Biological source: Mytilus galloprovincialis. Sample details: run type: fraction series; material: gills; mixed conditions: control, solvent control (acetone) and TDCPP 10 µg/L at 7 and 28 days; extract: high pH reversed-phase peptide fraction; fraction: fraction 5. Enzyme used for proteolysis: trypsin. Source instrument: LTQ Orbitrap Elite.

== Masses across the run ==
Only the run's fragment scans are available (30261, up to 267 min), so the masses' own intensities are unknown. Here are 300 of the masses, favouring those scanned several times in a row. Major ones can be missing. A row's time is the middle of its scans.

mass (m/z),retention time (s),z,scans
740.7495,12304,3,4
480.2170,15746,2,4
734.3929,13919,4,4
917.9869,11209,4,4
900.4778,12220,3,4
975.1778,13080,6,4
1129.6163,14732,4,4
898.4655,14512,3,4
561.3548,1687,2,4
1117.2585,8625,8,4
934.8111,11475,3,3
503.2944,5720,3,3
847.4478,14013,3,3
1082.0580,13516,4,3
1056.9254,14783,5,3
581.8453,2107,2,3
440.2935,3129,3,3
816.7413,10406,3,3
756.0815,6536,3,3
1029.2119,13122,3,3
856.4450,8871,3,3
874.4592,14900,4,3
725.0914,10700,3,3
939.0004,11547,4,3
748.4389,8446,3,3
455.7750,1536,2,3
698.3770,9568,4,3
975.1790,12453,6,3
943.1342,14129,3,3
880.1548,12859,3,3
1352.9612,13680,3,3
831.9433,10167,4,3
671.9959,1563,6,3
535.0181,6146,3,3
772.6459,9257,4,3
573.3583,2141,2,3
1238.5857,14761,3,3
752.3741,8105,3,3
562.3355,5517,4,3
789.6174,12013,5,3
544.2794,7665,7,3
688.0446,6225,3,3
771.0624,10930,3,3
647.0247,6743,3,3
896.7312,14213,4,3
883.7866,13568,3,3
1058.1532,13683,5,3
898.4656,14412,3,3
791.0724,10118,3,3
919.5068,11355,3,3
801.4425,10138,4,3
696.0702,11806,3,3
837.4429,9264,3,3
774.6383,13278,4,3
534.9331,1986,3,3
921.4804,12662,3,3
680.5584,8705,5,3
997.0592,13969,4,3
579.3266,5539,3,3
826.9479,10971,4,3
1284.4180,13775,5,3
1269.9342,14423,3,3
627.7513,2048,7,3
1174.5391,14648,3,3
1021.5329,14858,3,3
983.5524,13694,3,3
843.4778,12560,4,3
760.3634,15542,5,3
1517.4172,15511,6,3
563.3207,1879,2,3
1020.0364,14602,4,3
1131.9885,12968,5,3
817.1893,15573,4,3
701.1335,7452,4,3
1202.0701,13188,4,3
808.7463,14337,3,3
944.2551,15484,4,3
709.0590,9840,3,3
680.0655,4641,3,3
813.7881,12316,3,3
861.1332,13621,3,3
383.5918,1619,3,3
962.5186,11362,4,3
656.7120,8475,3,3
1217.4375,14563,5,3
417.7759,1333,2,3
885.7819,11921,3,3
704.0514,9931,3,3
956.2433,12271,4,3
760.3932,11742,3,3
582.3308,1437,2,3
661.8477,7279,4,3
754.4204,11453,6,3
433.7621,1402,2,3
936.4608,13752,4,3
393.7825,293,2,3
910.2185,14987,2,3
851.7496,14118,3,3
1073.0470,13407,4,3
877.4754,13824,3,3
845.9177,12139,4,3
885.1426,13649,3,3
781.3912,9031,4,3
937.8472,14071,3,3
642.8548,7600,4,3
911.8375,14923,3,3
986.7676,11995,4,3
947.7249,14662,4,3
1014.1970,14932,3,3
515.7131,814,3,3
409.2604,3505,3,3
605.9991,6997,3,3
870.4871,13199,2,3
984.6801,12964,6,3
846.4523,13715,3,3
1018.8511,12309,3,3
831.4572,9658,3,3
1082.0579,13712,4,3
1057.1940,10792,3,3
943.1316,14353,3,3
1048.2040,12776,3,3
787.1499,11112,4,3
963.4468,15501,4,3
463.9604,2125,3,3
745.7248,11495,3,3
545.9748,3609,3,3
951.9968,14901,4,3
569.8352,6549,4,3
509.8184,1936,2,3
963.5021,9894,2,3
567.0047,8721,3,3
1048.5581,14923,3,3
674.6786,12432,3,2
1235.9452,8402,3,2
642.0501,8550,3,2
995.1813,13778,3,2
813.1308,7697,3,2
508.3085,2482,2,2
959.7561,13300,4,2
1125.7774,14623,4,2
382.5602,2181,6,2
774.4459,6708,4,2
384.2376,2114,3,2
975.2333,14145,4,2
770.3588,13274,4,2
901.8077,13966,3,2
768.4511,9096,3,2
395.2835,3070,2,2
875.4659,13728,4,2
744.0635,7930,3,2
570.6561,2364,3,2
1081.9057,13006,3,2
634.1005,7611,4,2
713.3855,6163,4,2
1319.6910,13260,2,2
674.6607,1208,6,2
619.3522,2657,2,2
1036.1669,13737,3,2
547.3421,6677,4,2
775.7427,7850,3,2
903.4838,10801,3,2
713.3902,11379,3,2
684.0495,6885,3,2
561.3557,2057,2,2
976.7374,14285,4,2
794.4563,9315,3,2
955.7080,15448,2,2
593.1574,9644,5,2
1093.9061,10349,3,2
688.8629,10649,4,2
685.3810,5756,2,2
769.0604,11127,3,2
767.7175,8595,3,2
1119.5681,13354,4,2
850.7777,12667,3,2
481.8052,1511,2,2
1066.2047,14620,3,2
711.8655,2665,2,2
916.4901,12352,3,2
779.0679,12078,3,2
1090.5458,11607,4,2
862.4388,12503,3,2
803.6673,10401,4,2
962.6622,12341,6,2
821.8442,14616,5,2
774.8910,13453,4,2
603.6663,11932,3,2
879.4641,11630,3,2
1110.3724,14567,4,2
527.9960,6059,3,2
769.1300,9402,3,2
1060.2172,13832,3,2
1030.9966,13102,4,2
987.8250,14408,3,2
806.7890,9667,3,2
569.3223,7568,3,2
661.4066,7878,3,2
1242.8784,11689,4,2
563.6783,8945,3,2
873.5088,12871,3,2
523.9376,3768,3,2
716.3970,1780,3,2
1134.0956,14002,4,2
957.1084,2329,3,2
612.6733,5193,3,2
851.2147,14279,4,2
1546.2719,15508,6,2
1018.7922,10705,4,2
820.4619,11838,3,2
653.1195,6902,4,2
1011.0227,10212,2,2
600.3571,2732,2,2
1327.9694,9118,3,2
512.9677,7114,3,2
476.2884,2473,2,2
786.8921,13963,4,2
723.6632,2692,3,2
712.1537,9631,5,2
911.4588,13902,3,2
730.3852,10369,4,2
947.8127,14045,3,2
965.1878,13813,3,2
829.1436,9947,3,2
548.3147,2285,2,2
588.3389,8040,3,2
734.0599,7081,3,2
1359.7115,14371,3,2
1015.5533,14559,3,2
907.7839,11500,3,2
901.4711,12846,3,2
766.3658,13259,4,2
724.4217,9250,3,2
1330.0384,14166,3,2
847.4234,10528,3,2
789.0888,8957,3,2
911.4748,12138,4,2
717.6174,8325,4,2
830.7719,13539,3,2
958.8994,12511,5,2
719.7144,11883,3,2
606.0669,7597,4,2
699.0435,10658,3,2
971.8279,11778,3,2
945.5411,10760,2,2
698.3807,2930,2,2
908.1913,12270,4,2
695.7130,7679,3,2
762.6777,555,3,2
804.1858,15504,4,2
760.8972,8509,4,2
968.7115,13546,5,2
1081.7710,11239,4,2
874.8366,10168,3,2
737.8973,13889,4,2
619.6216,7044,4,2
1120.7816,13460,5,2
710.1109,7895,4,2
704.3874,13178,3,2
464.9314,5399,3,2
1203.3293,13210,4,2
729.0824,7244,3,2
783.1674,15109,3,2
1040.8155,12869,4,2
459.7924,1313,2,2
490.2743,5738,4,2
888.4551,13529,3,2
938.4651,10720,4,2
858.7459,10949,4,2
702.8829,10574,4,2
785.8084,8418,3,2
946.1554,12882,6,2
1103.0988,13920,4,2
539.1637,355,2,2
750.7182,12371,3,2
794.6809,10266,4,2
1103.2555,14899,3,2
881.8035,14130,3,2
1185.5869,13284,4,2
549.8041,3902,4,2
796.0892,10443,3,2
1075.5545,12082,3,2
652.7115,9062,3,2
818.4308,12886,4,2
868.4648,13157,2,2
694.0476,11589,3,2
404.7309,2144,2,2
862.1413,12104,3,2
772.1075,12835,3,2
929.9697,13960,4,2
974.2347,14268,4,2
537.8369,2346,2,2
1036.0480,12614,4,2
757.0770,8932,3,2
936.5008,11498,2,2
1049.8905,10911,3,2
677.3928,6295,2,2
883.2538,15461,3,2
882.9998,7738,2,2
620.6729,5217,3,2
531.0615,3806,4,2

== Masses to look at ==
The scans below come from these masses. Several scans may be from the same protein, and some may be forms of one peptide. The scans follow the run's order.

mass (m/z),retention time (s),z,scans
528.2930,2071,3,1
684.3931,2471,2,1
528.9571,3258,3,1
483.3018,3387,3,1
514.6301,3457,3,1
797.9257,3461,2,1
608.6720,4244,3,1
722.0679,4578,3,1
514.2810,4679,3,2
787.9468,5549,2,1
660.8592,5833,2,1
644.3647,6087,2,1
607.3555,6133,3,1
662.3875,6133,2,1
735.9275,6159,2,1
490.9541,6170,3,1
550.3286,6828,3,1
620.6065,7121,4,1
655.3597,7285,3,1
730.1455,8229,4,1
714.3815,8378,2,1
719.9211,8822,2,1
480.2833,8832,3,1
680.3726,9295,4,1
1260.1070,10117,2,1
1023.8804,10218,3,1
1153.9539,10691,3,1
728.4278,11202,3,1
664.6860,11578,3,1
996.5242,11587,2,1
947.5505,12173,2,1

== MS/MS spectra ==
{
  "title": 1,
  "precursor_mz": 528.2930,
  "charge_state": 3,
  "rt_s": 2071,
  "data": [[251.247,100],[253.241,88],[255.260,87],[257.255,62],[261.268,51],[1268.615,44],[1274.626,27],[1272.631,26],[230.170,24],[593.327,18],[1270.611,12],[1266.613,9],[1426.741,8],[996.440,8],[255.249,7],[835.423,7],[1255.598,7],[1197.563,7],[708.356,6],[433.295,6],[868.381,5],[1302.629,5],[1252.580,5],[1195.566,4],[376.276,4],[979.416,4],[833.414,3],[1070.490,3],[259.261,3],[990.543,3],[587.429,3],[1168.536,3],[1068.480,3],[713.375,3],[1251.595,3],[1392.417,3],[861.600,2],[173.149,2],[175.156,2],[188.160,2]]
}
Proposed peptide: [TMT6plex]-K[TMT6plex]QC[Carbamidomethyl]DC[Carbamidomethyl]GK[TMT6plex] - 90%
Identified fragments:
376.276  y1
433.295  y2
593.327  y3
708.356  y4
868.381  y5
996.440  y6
587.429  b1
990.543  b4
979.416  y6-17
230.170  cleaved tag

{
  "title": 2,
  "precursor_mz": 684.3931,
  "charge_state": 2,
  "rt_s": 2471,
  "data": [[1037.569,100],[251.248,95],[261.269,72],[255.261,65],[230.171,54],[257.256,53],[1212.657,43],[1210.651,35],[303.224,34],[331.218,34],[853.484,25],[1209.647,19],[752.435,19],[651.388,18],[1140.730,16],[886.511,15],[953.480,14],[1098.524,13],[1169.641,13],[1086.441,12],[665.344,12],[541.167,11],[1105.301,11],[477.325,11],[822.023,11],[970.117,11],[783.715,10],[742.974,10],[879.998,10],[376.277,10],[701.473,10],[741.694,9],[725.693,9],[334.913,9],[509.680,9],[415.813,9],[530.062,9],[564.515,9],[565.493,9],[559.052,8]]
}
Proposed peptide: [TMT6plex]-TPSTTSSTK[TMT6plex] - 90%
Identified fragments:
376.277  y1
477.325  y2
651.388  y4
752.435  y5
853.484  y6
1037.569  y8
331.218  b1
303.224  a1
230.171  cleaved tag

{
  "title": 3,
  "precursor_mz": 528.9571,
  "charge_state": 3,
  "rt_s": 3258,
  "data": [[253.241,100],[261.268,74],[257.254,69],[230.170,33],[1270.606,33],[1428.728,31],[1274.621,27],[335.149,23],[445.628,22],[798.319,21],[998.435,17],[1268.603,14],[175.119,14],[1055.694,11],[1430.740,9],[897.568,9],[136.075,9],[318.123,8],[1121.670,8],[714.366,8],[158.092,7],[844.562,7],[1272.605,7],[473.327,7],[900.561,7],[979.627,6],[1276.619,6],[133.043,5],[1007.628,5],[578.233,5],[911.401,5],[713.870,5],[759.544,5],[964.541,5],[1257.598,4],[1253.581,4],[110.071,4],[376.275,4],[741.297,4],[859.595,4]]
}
Proposed peptide: [TMT6plex]-K[TMT6plex]SIGYNEC[Carbamidomethyl]R - 99%
Identified fragments:
175.119  y1
335.149  y2
578.233  y4
741.297  y5
798.319  y6
911.401  y7
998.435  y8
844.562  b4
1007.628  b5
1121.670  b6
158.092  y1-17
318.123  y2-17
759.544  a3
979.627  a5
133.043  imm(C(cam))
136.075  imm(Y)
230.170  cleaved tag

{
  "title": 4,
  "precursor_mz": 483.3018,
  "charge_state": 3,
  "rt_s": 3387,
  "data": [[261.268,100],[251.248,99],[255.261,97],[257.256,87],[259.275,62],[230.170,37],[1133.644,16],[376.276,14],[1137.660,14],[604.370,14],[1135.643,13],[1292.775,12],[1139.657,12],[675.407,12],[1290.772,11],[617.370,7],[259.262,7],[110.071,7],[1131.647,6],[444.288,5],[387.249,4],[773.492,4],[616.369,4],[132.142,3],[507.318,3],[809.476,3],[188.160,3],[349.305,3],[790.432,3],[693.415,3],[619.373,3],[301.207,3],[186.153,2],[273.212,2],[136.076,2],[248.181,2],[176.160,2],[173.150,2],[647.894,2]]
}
Proposed peptide: [TMT6plex]-AK[TMT6plex]DAPMK[TMT6plex] - 90%
Identified fragments:
376.276  y1
507.318  y2
604.370  y3
675.407  y4
790.432  y5
301.207  b1
773.492  b3
387.249  b3^2+
273.212  a1
230.170  cleaved tag

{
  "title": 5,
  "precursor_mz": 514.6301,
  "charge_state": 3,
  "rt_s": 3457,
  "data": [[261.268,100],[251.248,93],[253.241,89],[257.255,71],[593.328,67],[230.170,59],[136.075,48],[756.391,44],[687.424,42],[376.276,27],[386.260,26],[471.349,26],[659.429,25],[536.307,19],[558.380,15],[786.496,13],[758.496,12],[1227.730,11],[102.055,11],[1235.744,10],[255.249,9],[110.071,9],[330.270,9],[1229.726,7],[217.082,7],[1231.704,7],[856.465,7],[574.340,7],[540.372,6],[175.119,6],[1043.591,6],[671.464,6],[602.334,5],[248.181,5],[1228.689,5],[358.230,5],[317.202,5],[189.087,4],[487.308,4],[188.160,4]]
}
Proposed peptide: LK[TMT6plex]SEVYGC[Carbamidomethyl]K[TMT6plex] - 99%
Identified fragments:
376.276  y1
536.307  y2
593.328  y3
756.391  y4
471.349  b2
558.380  b3
687.424  b4
786.496  b5
540.372  b3-18
659.429  a4
758.496  a5
574.340  int. K[TMT6plex]SE
102.055  imm(E)
136.075  imm(Y)
230.170  cleaved tag

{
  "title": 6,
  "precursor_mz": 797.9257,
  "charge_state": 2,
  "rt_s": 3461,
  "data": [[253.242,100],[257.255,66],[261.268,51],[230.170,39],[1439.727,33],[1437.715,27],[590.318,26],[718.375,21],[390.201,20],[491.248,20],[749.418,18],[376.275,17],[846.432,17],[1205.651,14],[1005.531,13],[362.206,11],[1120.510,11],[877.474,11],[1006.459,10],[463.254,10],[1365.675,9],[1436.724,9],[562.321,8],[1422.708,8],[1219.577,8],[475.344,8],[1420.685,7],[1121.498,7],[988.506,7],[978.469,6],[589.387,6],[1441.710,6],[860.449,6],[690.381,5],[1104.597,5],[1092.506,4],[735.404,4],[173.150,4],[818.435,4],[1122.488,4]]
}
Proposed peptide: [TMT6plex]-C[Carbamidomethyl]TVQQC[Carbamidomethyl]NVK[TMT6plex] - 99%
Identified fragments:
376.275  y1
475.344  y2
589.387  y3
749.418  y4
877.474  y5
1005.531  y6
1104.597  y7
1205.651  y8
390.201  b1
491.248  b2
590.318  b3
718.375  b4
846.432  b5
1006.459  b6
1120.510  b7
1219.577  b8
860.449  y5-17
988.506  y6-17
362.206  a1
463.254  a2
562.321  a3
690.381  a4
818.435  a5
978.469  a6
1092.506  a7
230.170  cleaved tag

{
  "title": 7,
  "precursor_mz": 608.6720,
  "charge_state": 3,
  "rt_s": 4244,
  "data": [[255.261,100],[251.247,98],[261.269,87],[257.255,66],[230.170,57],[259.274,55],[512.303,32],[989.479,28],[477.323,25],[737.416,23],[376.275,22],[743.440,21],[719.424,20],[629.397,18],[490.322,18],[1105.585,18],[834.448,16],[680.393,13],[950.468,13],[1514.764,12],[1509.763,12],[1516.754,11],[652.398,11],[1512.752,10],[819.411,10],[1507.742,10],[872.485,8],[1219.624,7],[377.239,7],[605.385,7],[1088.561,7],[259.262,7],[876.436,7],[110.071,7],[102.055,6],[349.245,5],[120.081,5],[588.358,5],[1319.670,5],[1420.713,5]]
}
Proposed peptide: [TMT6plex]-FLRNETDNQTK[TMT6plex] - 99%
Identified fragments:
376.275  y1
477.323  y2
605.385  y3
719.424  y4
834.448  y5
377.239  b1
490.322  b2
1105.585  b7
1219.624  b8
588.358  y3-17
629.397  b3-17
743.440  b4-17
872.485  b5-17
1088.561  b7-17
349.245  a1
102.055  imm(E)
120.081  imm(F)
230.170  cleaved tag

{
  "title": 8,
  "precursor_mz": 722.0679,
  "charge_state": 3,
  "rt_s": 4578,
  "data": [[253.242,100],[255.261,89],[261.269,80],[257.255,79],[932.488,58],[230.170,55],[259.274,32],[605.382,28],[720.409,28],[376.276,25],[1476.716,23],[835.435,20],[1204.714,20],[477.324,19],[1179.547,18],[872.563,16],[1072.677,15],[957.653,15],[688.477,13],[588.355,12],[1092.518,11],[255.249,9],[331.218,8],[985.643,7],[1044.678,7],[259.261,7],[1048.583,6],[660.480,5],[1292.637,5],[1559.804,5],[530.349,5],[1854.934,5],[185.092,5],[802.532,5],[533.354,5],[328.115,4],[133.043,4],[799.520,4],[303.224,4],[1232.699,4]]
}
Proposed peptide: [TMT6plex]-TK[TMT6plex]PSISC[Carbamidomethyl]PDDQTK[TMT6plex] - 99%
Identified fragments:
376.276  y1
477.324  y2
605.382  y3
720.409  y4
835.435  y5
932.488  y6
1092.518  y7
1179.547  y8
1292.637  y9
1476.716  y11
331.218  b1
688.477  b2
872.563  b4
985.643  b5
1072.677  b6
1232.699  b7
1559.804  b10
588.355  y3-17
303.224  a1
660.480  a2
957.653  a5
1044.678  a6
1204.714  a7
328.115  int. PDD
133.043  imm(C(cam))
230.170  cleaved tag

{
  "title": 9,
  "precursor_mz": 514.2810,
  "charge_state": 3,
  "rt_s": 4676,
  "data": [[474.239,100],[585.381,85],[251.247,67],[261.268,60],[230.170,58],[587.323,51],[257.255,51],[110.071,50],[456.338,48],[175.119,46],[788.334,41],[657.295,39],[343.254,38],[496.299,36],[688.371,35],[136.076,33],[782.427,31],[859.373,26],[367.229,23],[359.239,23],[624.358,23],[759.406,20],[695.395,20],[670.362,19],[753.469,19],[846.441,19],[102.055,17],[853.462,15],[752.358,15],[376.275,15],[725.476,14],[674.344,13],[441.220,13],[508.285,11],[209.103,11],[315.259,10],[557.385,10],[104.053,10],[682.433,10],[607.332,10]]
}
Proposed peptide: [TMT6plex]-EDITASAQHALR - 99%
Identified fragments:
175.119  y1
359.239  y3
496.299  y4
624.358  y5
695.395  y6
782.427  y7
853.462  y8
474.239  b2
587.323  b3
688.371  b4
759.406  b5
846.441  b6
607.332  y5-17
670.362  b4-18
209.103  int. HA
102.055  imm(E)
110.071  imm(H)
230.170  cleaved tag

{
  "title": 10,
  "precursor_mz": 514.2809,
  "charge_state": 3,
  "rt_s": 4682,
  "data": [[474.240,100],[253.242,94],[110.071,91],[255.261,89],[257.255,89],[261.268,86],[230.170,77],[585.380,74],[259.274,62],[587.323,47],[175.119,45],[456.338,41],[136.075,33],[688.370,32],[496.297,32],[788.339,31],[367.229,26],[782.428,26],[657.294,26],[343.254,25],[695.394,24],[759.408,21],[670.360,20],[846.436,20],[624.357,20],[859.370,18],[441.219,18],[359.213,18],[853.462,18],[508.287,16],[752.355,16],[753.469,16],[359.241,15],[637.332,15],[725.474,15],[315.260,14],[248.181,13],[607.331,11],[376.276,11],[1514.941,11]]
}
The same precursor as scan 9 and at about the same time. The peaks in common include scan 9's b6, y1, y3, y4, y5, y6, y7 and y8.
Proposed peptide: [TMT6plex]-EDITASAQHALR - 99%
Identified fragments:
175.119  y1
359.241  y3
496.297  y4
624.357  y5
695.394  y6
782.428  y7
853.462  y8
359.213  b1
474.240  b2
587.323  b3
688.370  b4
759.408  b5
846.436  b6
607.331  y5-17
670.360  b4-18
110.071  imm(H)
230.170  cleaved tag

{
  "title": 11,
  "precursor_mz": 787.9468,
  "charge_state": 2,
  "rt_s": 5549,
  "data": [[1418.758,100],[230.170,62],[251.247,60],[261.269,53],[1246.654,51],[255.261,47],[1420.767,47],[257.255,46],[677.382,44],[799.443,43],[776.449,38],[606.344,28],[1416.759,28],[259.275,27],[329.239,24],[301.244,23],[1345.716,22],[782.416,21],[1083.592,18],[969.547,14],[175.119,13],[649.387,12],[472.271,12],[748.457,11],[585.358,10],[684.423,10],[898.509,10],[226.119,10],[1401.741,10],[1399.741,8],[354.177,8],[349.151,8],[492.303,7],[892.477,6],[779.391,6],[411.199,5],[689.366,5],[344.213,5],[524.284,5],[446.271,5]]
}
Proposed peptide: [TMT6plex]-VYNAVPQQGITR - 99%
Identified fragments:
175.119  y1
446.271  y4
799.443  y7
898.509  y8
969.547  y9
1083.592  y10
1246.654  y11
329.239  b1
492.303  b2
606.344  b3
677.382  b4
776.449  b5
782.416  y7-17
301.244  a1
649.387  a4
748.457  a5
349.151  int. YNA
354.177  int. PQQ
411.199  int. PQQG
524.284  int. PQQGI
230.170  cleaved tag

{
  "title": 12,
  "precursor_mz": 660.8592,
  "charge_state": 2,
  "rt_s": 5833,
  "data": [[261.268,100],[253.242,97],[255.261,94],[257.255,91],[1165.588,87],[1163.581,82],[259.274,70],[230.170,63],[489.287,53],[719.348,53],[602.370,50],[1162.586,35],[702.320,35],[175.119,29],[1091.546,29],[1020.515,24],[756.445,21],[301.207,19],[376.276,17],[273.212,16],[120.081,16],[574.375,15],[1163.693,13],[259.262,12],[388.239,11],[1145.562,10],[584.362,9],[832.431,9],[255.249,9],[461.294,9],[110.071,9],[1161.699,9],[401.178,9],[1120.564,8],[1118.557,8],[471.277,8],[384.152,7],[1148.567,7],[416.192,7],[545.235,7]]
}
Proposed peptide: [TMT6plex]-ASTIPGFNER - 99%
Identified fragments:
175.119  y1
719.348  y6
832.431  y7
1020.515  y9
301.207  b1
388.239  b2
489.287  b3
602.370  b4
756.445  b6
401.178  y3-17
702.320  y6-17
471.277  b3-18
584.362  b4-18
273.212  a1
461.294  a3
574.375  a4
416.192  int. PGFN
545.235  int. PGFNE
120.081  imm(F)
230.170  cleaved tag

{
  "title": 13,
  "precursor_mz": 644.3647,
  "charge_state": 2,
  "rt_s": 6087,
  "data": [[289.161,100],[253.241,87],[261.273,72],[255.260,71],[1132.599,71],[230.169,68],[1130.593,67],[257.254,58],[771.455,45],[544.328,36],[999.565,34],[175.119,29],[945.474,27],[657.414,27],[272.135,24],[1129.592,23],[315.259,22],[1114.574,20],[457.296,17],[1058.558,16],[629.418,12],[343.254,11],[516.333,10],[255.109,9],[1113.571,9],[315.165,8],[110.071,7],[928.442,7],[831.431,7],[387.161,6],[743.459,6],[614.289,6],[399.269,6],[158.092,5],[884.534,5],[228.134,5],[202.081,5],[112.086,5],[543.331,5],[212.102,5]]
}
Proposed peptide: [TMT6plex]-INSLNLDNR - 99%
Identified fragments:
175.119  y1
289.161  y2
831.431  y7
945.474  y8
343.254  b1
457.296  b2
544.328  b3
657.414  b4
771.455  b5
884.534  b6
999.565  b7
158.092  y1-17
272.135  y2-17
387.161  y3-17
614.289  y5-17
928.442  y8-17
315.259  a1
516.333  a3
629.418  a4
743.459  a5
315.165  int. NSL
112.086  imm(R-17)
230.169  cleaved tag

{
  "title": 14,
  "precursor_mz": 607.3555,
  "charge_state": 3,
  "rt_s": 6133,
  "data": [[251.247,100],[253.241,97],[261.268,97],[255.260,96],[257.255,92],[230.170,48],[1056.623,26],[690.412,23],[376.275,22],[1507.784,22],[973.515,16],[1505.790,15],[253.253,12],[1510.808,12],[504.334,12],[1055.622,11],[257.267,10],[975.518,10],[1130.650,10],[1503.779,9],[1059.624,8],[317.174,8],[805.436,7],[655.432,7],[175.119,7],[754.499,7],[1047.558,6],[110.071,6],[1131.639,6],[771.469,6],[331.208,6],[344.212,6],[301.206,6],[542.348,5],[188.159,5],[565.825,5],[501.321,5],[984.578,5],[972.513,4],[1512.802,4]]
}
Proposed peptide: [TMT6plex]-AK[TMT6plex]DELDWQK[TMT6plex] - 90%
Identified fragments:
376.275  y1
504.334  y2
690.412  y3
805.436  y4
1047.558  y6
301.206  b1
1130.650  b6
565.825  b6^2+
230.170  cleaved tag

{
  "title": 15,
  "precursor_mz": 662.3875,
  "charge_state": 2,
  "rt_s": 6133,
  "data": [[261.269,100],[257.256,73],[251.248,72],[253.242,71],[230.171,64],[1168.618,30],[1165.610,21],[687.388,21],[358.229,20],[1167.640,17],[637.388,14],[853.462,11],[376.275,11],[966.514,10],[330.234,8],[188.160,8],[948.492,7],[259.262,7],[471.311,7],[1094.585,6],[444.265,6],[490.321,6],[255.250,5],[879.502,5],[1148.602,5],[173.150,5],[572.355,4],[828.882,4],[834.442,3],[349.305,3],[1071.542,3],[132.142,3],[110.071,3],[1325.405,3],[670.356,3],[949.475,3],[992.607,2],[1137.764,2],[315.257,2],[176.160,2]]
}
Proposed peptide: [TMT6plex]-QLTDFNK[TMT6plex] - 99%
Identified fragments:
376.275  y1
490.321  y2
637.388  y3
853.462  y5
358.229  b1
471.311  b2
572.355  b3
687.388  b4
948.492  b6
670.356  b4-17
330.234  a1
230.171  cleaved tag

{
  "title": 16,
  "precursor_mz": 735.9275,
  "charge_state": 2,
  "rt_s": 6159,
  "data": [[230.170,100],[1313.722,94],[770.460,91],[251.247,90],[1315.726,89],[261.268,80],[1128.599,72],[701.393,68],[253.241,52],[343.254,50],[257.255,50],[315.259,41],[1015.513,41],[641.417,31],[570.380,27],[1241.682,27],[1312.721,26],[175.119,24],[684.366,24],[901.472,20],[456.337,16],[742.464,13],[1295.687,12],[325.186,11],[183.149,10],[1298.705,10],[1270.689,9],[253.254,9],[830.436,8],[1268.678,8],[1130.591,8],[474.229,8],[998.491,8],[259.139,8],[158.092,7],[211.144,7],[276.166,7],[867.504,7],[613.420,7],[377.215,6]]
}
Proposed peptide: [TMT6plex]-IINAEPINTTR - 99%
Identified fragments:
175.119  y1
276.166  y2
377.215  y3
701.393  y6
830.436  y7
901.472  y8
1015.513  y9
1128.599  y10
343.254  b1
456.337  b2
570.380  b3
641.417  b4
770.460  b5
867.504  b6
158.092  y1-17
259.139  y2-17
474.229  y4-17
684.366  y6-17
998.491  y9-17
315.259  a1
613.420  a4
742.464  a5
183.149  int. PI-28
211.144  int. PI
325.186  int. PIN
230.170  cleaved tag

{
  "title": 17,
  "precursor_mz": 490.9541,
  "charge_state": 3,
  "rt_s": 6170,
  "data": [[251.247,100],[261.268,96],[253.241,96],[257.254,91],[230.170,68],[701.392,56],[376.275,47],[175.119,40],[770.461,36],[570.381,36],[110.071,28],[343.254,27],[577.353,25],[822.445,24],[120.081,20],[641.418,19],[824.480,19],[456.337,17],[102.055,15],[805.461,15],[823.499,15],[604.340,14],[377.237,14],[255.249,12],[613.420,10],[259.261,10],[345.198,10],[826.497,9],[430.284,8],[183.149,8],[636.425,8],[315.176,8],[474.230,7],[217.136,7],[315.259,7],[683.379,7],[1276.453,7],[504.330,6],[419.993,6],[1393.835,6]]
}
Same neutral mass as scan 16, in a different charge state and at about the same time. Shared peaks include scan 16's b1, b2, b3, b4, b5, y1 and y6.
Proposed peptide: [TMT6plex]-IINAEPINTTR - 99%
Identified fragments:
175.119  y1
604.340  y5
701.392  y6
343.254  b1
456.337  b2
570.381  b3
641.418  b4
770.461  b5
474.230  y4-17
683.379  y6-18
315.259  a1
613.420  a4
102.055  imm(E)
230.170  cleaved tag

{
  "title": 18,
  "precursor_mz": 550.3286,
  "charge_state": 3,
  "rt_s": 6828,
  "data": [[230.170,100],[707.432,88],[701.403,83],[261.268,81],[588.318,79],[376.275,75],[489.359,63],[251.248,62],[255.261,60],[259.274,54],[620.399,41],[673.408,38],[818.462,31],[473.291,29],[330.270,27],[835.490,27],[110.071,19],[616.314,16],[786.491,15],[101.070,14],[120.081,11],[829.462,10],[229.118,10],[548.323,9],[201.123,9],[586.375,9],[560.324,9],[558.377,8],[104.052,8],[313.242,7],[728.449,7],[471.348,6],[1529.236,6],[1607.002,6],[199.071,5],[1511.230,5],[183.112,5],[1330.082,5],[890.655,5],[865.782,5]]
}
Proposed peptide: IDDK[TMT6plex]IQSMLK[TMT6plex] - 99%
Identified fragments:
376.275  y1
489.359  y2
620.399  y3
707.432  y4
835.490  y5
229.118  b2
701.403  b4
471.348  y2-18
818.462  y5-17
201.123  a2
673.408  a4
586.375  int. DK[TMT6plex]I
588.318  int. DDK[TMT6plex]
101.070  imm(Q)
104.052  imm(M)
230.170  cleaved tag

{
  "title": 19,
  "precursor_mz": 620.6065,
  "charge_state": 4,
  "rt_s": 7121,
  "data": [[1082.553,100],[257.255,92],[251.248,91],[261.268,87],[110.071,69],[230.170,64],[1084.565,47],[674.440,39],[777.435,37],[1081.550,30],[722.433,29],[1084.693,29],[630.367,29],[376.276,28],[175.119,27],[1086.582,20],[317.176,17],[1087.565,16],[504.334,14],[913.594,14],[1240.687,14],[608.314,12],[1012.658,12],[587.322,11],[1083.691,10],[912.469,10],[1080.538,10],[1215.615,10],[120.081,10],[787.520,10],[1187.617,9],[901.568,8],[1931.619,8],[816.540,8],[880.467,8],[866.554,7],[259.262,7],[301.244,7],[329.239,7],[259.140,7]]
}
Proposed peptide: [TMT6plex]-RSDLEEQQLHLNIGLQK[TMT6plex] - 90%
Identified fragments:
376.276  y1
504.334  y2
674.440  y4
787.520  y5
901.568  y6
1087.565  b7
1215.615  b8
608.314  b8^2+
1187.617  a8
110.071  imm(H)
230.170  cleaved tag

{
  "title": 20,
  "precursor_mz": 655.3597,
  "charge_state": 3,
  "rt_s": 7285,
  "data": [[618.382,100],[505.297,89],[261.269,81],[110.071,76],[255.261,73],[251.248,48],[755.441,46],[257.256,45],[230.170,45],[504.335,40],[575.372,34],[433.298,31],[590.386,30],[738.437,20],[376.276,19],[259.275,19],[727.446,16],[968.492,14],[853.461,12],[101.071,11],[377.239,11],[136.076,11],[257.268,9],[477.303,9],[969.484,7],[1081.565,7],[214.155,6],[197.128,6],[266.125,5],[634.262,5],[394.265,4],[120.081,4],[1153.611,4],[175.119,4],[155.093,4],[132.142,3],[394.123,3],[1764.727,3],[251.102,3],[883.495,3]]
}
Proposed peptide: [TMT6plex]-FQLHQIDDYAAGK[TMT6plex] - 75%
Identified fragments:
376.276  y1
433.298  y2
504.335  y3
575.372  y4
738.437  y5
853.461  y6
968.492  y7
1081.565  y8
377.239  b1
505.297  b2
618.382  b3
755.441  b4
883.495  b5
477.303  a2
590.386  a3
727.446  a4
266.125  int. HQ
394.123  int. DDY
101.071  imm(Q)
110.071  imm(H)
120.081  imm(F)
136.076  imm(Y)
230.170  cleaved tag

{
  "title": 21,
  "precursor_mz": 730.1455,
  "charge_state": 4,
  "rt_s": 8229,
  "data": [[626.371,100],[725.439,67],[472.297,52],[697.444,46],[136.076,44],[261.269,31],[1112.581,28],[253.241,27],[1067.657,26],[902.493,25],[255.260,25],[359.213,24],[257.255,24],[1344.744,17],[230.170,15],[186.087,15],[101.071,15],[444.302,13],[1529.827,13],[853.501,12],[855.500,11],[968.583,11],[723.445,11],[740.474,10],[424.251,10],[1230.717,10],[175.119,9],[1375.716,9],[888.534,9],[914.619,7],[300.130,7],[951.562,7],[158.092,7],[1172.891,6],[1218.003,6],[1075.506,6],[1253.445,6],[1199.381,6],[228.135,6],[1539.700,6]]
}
Proposed peptide: [TMT6plex]-EIPGVQGSDYINANYVLDAHK[TMT6plex]R - 99%
Identified fragments:
175.119  y1
740.474  y4
855.500  y5
968.583  y6
1067.657  y7
1230.717  y8
1529.827  y11
359.213  b1
472.297  b2
626.371  b4
725.439  b5
853.501  b6
1112.581  b9
158.092  y1-17
723.445  y4-17
951.562  y6-17
444.302  a2
697.444  a5
186.087  int. QG
228.135  int. VQ
300.130  int. NAN
101.071  imm(Q)
136.076  imm(Y)
230.170  cleaved tag

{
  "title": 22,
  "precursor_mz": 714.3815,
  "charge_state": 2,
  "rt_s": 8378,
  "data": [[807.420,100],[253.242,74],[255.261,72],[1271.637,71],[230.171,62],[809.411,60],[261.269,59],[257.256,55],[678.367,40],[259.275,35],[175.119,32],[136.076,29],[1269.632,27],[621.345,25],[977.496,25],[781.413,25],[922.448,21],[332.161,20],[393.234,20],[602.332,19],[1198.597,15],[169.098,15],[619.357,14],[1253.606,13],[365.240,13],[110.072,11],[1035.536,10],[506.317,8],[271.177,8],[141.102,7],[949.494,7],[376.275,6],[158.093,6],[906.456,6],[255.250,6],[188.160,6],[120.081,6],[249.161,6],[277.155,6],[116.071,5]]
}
Proposed peptide: [TMT6plex]-YIDGMPAYLR - 99%
Identified fragments:
175.119  y1
619.357  y5
807.420  y7
922.448  y8
1035.536  y9
393.234  b1
506.317  b2
621.345  b3
678.367  b4
809.411  b5
906.456  b6
977.496  b7
158.093  y1-17
271.177  y2-17
602.332  y5-17
365.240  a1
781.413  a5
141.102  int. PA-28
169.098  int. PA
249.161  int. YL-28
277.155  int. YL
332.161  int. PAY
136.076  imm(Y)
230.171  cleaved tag

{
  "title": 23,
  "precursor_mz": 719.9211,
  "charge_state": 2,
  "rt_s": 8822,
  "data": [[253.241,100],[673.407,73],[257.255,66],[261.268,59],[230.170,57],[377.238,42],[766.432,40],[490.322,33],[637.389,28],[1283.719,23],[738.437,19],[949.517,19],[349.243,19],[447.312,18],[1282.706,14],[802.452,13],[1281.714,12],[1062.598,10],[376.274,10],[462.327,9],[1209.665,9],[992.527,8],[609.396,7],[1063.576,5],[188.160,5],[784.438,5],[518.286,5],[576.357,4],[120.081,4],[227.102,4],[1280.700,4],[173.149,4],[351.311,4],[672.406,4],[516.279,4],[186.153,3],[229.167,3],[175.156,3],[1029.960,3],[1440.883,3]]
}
Proposed peptide: [TMT6plex]-FIFEPEAK[TMT6plex] - 99%
Identified fragments:
376.274  y1
447.312  y2
576.357  y3
673.407  y4
802.452  y5
949.517  y6
1062.598  y7
377.238  b1
490.322  b2
637.389  b3
766.432  b4
992.527  b6
784.438  y5-18
349.243  a1
462.327  a2
609.396  a3
738.437  a4
227.102  int. EP
120.081  imm(F)
230.170  cleaved tag

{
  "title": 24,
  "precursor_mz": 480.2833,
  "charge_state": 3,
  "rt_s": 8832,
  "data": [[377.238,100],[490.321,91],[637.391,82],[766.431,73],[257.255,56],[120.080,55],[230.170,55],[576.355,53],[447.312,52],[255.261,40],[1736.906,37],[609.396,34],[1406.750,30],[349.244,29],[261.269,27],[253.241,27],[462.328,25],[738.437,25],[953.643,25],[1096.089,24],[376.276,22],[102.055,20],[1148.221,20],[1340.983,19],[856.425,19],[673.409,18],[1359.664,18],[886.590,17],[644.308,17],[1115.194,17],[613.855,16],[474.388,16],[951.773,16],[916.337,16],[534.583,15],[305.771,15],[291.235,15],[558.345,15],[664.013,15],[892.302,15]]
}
Same neutral mass as scan 23, at another charge and at about the same time. Recurring here: that scan's b1, b2, b3, b4, y1, y2, y3 and y4.
Proposed peptide: [TMT6plex]-FIFEPEAK[TMT6plex] - 99%
Identified fragments:
376.276  y1
447.312  y2
576.355  y3
673.409  y4
377.238  b1
490.321  b2
637.391  b3
766.431  b4
558.345  y3-18
349.244  a1
462.328  a2
609.396  a3
738.437  a4
102.055  imm(E)
120.080  imm(F)
230.170  cleaved tag

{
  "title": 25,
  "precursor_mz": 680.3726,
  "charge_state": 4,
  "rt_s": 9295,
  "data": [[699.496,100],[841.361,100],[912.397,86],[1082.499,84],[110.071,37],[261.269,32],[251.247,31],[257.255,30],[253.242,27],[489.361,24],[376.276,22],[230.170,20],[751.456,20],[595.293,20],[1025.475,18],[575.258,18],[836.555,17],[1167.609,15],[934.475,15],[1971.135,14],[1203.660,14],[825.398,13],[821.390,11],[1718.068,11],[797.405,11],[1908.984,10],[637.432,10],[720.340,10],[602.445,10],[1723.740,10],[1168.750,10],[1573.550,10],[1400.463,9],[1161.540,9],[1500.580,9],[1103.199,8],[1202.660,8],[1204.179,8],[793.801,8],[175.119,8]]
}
Proposed peptide: [TMT6plex]-SYDMDALGIPPDAGHLHPLLK[TMT6plex] - 99%
Identified fragments:
376.276  y1
489.361  y2
602.445  y3
699.496  y4
836.555  y5
595.293  b3
841.361  b5
912.397  b6
1025.475  b7
1082.499  b8
575.258  int. PPDAGH
110.071  imm(H)
230.170  cleaved tag

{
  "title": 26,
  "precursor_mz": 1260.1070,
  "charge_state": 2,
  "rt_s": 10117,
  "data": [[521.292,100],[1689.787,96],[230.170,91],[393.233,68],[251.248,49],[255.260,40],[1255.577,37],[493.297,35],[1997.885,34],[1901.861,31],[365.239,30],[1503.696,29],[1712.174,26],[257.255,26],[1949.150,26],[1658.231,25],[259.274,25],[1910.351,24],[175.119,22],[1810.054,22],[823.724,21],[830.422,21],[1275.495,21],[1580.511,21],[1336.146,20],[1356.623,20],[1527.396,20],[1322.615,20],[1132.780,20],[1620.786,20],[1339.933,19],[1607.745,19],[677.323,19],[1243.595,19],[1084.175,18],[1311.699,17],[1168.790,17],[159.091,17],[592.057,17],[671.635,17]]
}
Proposed peptide: [TMT6plex]-YQPPDWFTSNYTISTNAER - 99%
Identified fragments:
175.119  y1
677.323  y6
1255.577  y11
1356.623  y12
1503.696  y13
1689.787  y14
1901.861  y16
393.233  b1
521.292  b2
830.422  b5
365.239  a1
493.297  a2
159.091  imm(W)
230.170  cleaved tag

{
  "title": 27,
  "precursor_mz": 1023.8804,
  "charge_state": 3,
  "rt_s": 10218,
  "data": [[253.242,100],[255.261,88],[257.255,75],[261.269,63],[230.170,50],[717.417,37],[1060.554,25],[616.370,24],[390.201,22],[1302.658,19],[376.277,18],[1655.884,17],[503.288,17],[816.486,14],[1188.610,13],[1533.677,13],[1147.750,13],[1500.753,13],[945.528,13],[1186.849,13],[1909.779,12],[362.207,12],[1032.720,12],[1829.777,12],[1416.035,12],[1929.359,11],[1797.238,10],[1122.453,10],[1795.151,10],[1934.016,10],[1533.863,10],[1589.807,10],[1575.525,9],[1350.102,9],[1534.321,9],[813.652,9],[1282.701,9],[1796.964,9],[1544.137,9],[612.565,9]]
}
Proposed peptide: [TMT6plex]-C[Carbamidomethyl]LLTVEDQNISEC[Carbamidomethyl]MDK[TMT6plex]LSVK[TMT6plex] - 99%
Identified fragments:
376.277  y1
1032.720  y5
1147.750  y6
390.201  b1
503.288  b2
616.370  b3
717.417  b4
816.486  b5
945.528  b6
1060.554  b7
1188.610  b8
1302.658  b9
362.207  a1
230.170  cleaved tag

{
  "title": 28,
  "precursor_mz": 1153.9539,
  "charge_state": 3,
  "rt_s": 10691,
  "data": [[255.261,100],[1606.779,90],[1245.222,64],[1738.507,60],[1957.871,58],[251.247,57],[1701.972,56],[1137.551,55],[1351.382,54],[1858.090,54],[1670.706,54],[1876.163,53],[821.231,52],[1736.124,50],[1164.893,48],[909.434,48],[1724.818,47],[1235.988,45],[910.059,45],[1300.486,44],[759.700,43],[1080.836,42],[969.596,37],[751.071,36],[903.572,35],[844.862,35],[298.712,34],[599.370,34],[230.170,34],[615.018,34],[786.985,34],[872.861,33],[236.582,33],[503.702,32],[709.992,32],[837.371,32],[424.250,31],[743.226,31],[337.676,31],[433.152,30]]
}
Proposed peptide: [TMT6plex]-QQIQADLQDK[TMT6plex]NIALGIDIDQYNLTDR - 60%
Identified fragments:
909.434  y7
1137.551  y9
1606.779  y14
599.370  b3
230.170  cleaved tag

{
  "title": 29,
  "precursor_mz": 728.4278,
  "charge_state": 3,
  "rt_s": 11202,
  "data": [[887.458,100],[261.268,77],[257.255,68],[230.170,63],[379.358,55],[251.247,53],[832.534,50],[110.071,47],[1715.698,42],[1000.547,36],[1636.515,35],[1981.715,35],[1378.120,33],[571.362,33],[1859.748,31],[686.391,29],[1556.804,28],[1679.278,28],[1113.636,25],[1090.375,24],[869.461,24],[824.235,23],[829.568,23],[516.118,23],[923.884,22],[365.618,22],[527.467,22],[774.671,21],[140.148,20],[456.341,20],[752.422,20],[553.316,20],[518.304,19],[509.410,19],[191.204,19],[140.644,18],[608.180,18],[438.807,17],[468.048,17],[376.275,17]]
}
Proposed peptide: [TMT6plex]-ILDDNSIITHLETLK[TMT6plex] - 99%
Identified fragments:
376.275  y1
832.534  y5
456.341  b2
571.362  b3
686.391  b4
887.458  b6
1000.547  b7
1113.636  b8
869.461  b6-18
110.071  imm(H)
230.170  cleaved tag

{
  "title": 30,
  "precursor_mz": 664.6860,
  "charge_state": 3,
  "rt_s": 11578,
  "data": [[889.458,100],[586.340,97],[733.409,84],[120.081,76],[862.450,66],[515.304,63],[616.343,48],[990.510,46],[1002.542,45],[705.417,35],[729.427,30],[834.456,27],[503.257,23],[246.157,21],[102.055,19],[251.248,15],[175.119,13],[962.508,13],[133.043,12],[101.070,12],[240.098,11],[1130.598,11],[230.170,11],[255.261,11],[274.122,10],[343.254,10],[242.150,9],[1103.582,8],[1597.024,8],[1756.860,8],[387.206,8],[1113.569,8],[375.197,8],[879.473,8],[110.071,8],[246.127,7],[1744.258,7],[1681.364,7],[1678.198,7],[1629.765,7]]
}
Proposed peptide: [TMT6plex]-IGDAFEQLC[Carbamidomethyl]LLQEAR - 99%
Identified fragments:
175.119  y1
246.157  y2
375.197  y3
503.257  y4
616.343  y5
729.427  y6
889.458  y7
1002.542  y8
1130.598  y9
343.254  b1
515.304  b3
586.340  b4
733.409  b5
862.450  b6
990.510  b7
1113.569  y9-17
705.417  a5
834.456  a6
242.150  int. QL
246.127  int. LC[Carbamidomethyl]-28
274.122  int. LC[Carbamidomethyl]
387.206  int. LC[Carbamidomethyl]L
101.070  imm(Q)
102.055  imm(E)
120.081  imm(F)
133.043  imm(C(cam))
230.170  cleaved tag

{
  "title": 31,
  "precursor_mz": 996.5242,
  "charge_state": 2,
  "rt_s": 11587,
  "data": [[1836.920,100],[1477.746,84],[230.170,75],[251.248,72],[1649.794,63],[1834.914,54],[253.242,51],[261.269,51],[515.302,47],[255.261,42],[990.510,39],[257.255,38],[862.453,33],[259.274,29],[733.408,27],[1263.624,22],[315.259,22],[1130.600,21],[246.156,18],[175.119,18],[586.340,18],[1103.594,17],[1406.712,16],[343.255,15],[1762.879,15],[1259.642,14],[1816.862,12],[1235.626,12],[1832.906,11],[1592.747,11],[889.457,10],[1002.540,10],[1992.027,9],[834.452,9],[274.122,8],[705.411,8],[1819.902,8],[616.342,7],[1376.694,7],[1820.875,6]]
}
The same neutral mass as scan 30, at another charge and at about the same time. Recurring here: that scan's b6, b7, y1, y2, y5, y7, y8 and y9.
Proposed peptide: [TMT6plex]-IGDAFEQLC[Carbamidomethyl]LLQEAR - 99%
Identified fragments:
175.119  y1
246.156  y2
616.342  y5
889.457  y7
1002.540  y8
1130.600  y9
1259.642  y10
1406.712  y11
1477.746  y12
1649.794  y14
343.255  b1
515.302  b3
586.340  b4
733.408  b5
862.453  b6
990.510  b7
1103.594  b8
1263.624  b9
315.259  a1
705.411  a5
834.452  a6
1235.626  a9
274.122  int. LC[Carbamidomethyl]
230.170  cleaved tag

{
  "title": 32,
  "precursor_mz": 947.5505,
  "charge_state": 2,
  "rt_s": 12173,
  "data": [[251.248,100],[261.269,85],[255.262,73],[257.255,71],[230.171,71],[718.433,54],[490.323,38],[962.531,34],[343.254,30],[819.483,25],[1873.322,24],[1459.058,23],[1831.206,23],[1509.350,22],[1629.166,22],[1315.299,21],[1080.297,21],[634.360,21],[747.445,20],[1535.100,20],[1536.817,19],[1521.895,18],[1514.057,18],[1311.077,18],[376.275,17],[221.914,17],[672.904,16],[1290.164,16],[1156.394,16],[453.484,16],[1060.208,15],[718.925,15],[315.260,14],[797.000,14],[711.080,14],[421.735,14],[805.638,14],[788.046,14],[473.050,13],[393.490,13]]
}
Proposed peptide: [TMT6plex]-LFLDTISQIEEK[TMT6plex] - 99%
Identified fragments:
376.275  y1
634.360  y3
747.445  y4
962.531  y6
343.254  b1
490.323  b2
718.433  b4
819.483  b5
315.260  a1
230.171  cleaved tag

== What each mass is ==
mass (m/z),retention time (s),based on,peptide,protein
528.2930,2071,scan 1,[TMT6plex]-K[TMT6plex]QC[Carbamidomethyl]DC[Carbamidomethyl]GK[TMT6plex],Cytochrome c oxidase subunit 5b (A0A8B6G281)
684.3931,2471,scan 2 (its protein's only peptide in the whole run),[TMT6plex]-TPSTTSSTK[TMT6plex],DCC-interacting protein 13 alpha (A0A8B6C3Q9) (rests on one peptide)
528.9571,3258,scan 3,[TMT6plex]-K[TMT6plex]SIGYNEC[Carbamidomethyl]R,Uncharacterized protein (A0A8B6EA84)
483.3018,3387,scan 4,[TMT6plex]-AK[TMT6plex]DAPMK[TMT6plex],Tektin (A0A8B6CY60)
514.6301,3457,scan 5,LK[TMT6plex]SEVYGC[Carbamidomethyl]K[TMT6plex],Uncharacterized protein (A0A8B6EA84)
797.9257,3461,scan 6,[TMT6plex]-C[Carbamidomethyl]TVQQC[Carbamidomethyl]NVK[TMT6plex],Uncharacterized protein (A0A8B6EA84)
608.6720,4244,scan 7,[TMT6plex]-FLRNETDNQTK[TMT6plex],Tektin (A0A8B6CY60)
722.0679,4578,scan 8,[TMT6plex]-TK[TMT6plex]PSISC[Carbamidomethyl]PDDQTK[TMT6plex],Laminin G domain-containing protein (A0A8B6CD52)
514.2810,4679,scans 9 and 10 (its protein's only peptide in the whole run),[TMT6plex]-EDITASAQHALR,Zinc finger RNA-binding protein (A0A8B6FFE1) (rests on one peptide)
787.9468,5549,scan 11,[TMT6plex]-VYNAVPQQGITR,phenylalanine--tRNA ligase (A0A8B6EBF2)
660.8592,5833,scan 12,[TMT6plex]-ASTIPGFNER,protein-tyrosine-phosphatase (A0A8B6H169)
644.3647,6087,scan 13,[TMT6plex]-INSLNLDNR,Tektin (A0A8B6CY60)
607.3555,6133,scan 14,[TMT6plex]-AK[TMT6plex]DELDWQK[TMT6plex],Tektin (A0A8B6CY60)
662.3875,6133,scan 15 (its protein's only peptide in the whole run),[TMT6plex]-QLTDFNK[TMT6plex],Valacyclovir hydrolase (A0A8B6FH65) (rests on one peptide)
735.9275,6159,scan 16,[TMT6plex]-IINAEPINTTR,phenylalanine--tRNA ligase (A0A8B6EBF2)
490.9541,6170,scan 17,[TMT6plex]-IINAEPINTTR,phenylalanine--tRNA ligase (A0A8B6EBF2)
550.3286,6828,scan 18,IDDK[TMT6plex]IQSMLK[TMT6plex],phenylalanine--tRNA ligase (A0A8B6EBF2)
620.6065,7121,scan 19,[TMT6plex]-RSDLEEQQLHLNIGLQK[TMT6plex],"Dynein heavy chain 1, cytosolic (A0A8B6BRE7)"
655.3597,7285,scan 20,[TMT6plex]-FQLHQIDDYAAGK[TMT6plex] (uncertain),-
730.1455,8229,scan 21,[TMT6plex]-EIPGVQGSDYINANYVLDAHK[TMT6plex]R,protein-tyrosine-phosphatase (A0A8B6H169)
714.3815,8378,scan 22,[TMT6plex]-YIDGMPAYLR,Laminin G domain-containing protein (A0A8B6CD52)
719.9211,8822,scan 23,[TMT6plex]-FIFEPEAK[TMT6plex],Uncharacterized protein (A0A8B6EA84)
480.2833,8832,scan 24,[TMT6plex]-FIFEPEAK[TMT6plex],Uncharacterized protein (A0A8B6EA84)
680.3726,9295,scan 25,[TMT6plex]-SYDMDALGIPPDAGHLHPLLK[TMT6plex],phenylalanine--tRNA ligase (A0A8B6EBF2)
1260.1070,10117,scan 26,[TMT6plex]-YQPPDWFTSNYTISTNAER,Tektin (A0A8B6CY60)
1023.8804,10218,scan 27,[TMT6plex]-C[Carbamidomethyl]LLTVEDQNISEC[Carbamidomethyl]MDK[TMT6plex]LSVK[TMT6plex],Uncharacterized protein (A0A8B6EA84)
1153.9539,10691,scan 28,[TMT6plex]-QQIQADLQDK[TMT6plex]NIALGIDIDQYNLTDR (uncertain),"Tektin (A0A8B6CY60), if the peptide is right"
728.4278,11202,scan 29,[TMT6plex]-ILDDNSIITHLETLK[TMT6plex],"Dynein heavy chain 1, cytosolic (A0A8B6BRE7)"
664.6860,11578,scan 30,[TMT6plex]-IGDAFEQLC[Carbamidomethyl]LLQEAR,Tektin (A0A8B6CY60)
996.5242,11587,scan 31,[TMT6plex]-IGDAFEQLC[Carbamidomethyl]LLQEAR,Tektin (A0A8B6CY60)
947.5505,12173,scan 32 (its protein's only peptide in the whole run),[TMT6plex]-LFLDTISQIEEK[TMT6plex],Nocturnin (A0A8B6D3C4) (rests on one peptide)

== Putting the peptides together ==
- Scans 3, 5, 6, 23, 24 and 27: 5 peptides of Uncharacterized protein (MGAL_10B061575, A0A8B6EA84). These scans cover residues 28-47, 122-129, 217-225, 243-251 and 303-311 of its 314 residues.
- Scans 4, 7, 13, 14, 26, 30 and 31: 6 peptides of Tektin (MGAL_10B039022, A0A8B6CY60). These scans cover residues 11-29, 43-53, 154-168, 274-282, 305-311 and 380-388 of its 422 residues. Scan 28 may belong here too.
- Scans 8 and 22: 2 peptides of Laminin G domain-containing protein (MGAL_10B092396A, A0A8B6CD52). These scans cover residues 4-13 and 211-223 of its 352 residues.
- Scans 11, 16, 17, 18 and 25: 4 peptides of phenylalanine--tRNA ligase (MGAL_10B027960, A0A8B6EBF2). These scans cover residues 47-57, 77-88, 126-135 and 203-223 of its 496 residues.
- Scans 12 and 21: 2 peptides of protein-tyrosine-phosphatase (MGAL_10B063198, A0A8B6H169). These scans cover residues 82-103 and 771-780 of its 799 residues.
- Scans 19 and 29: 2 peptides of Dynein heavy chain 1, cytosolic (MGAL_10B028898, A0A8B6BRE7). These scans cover residues 1283-1299 and 1852-1866 of its 2755 residues.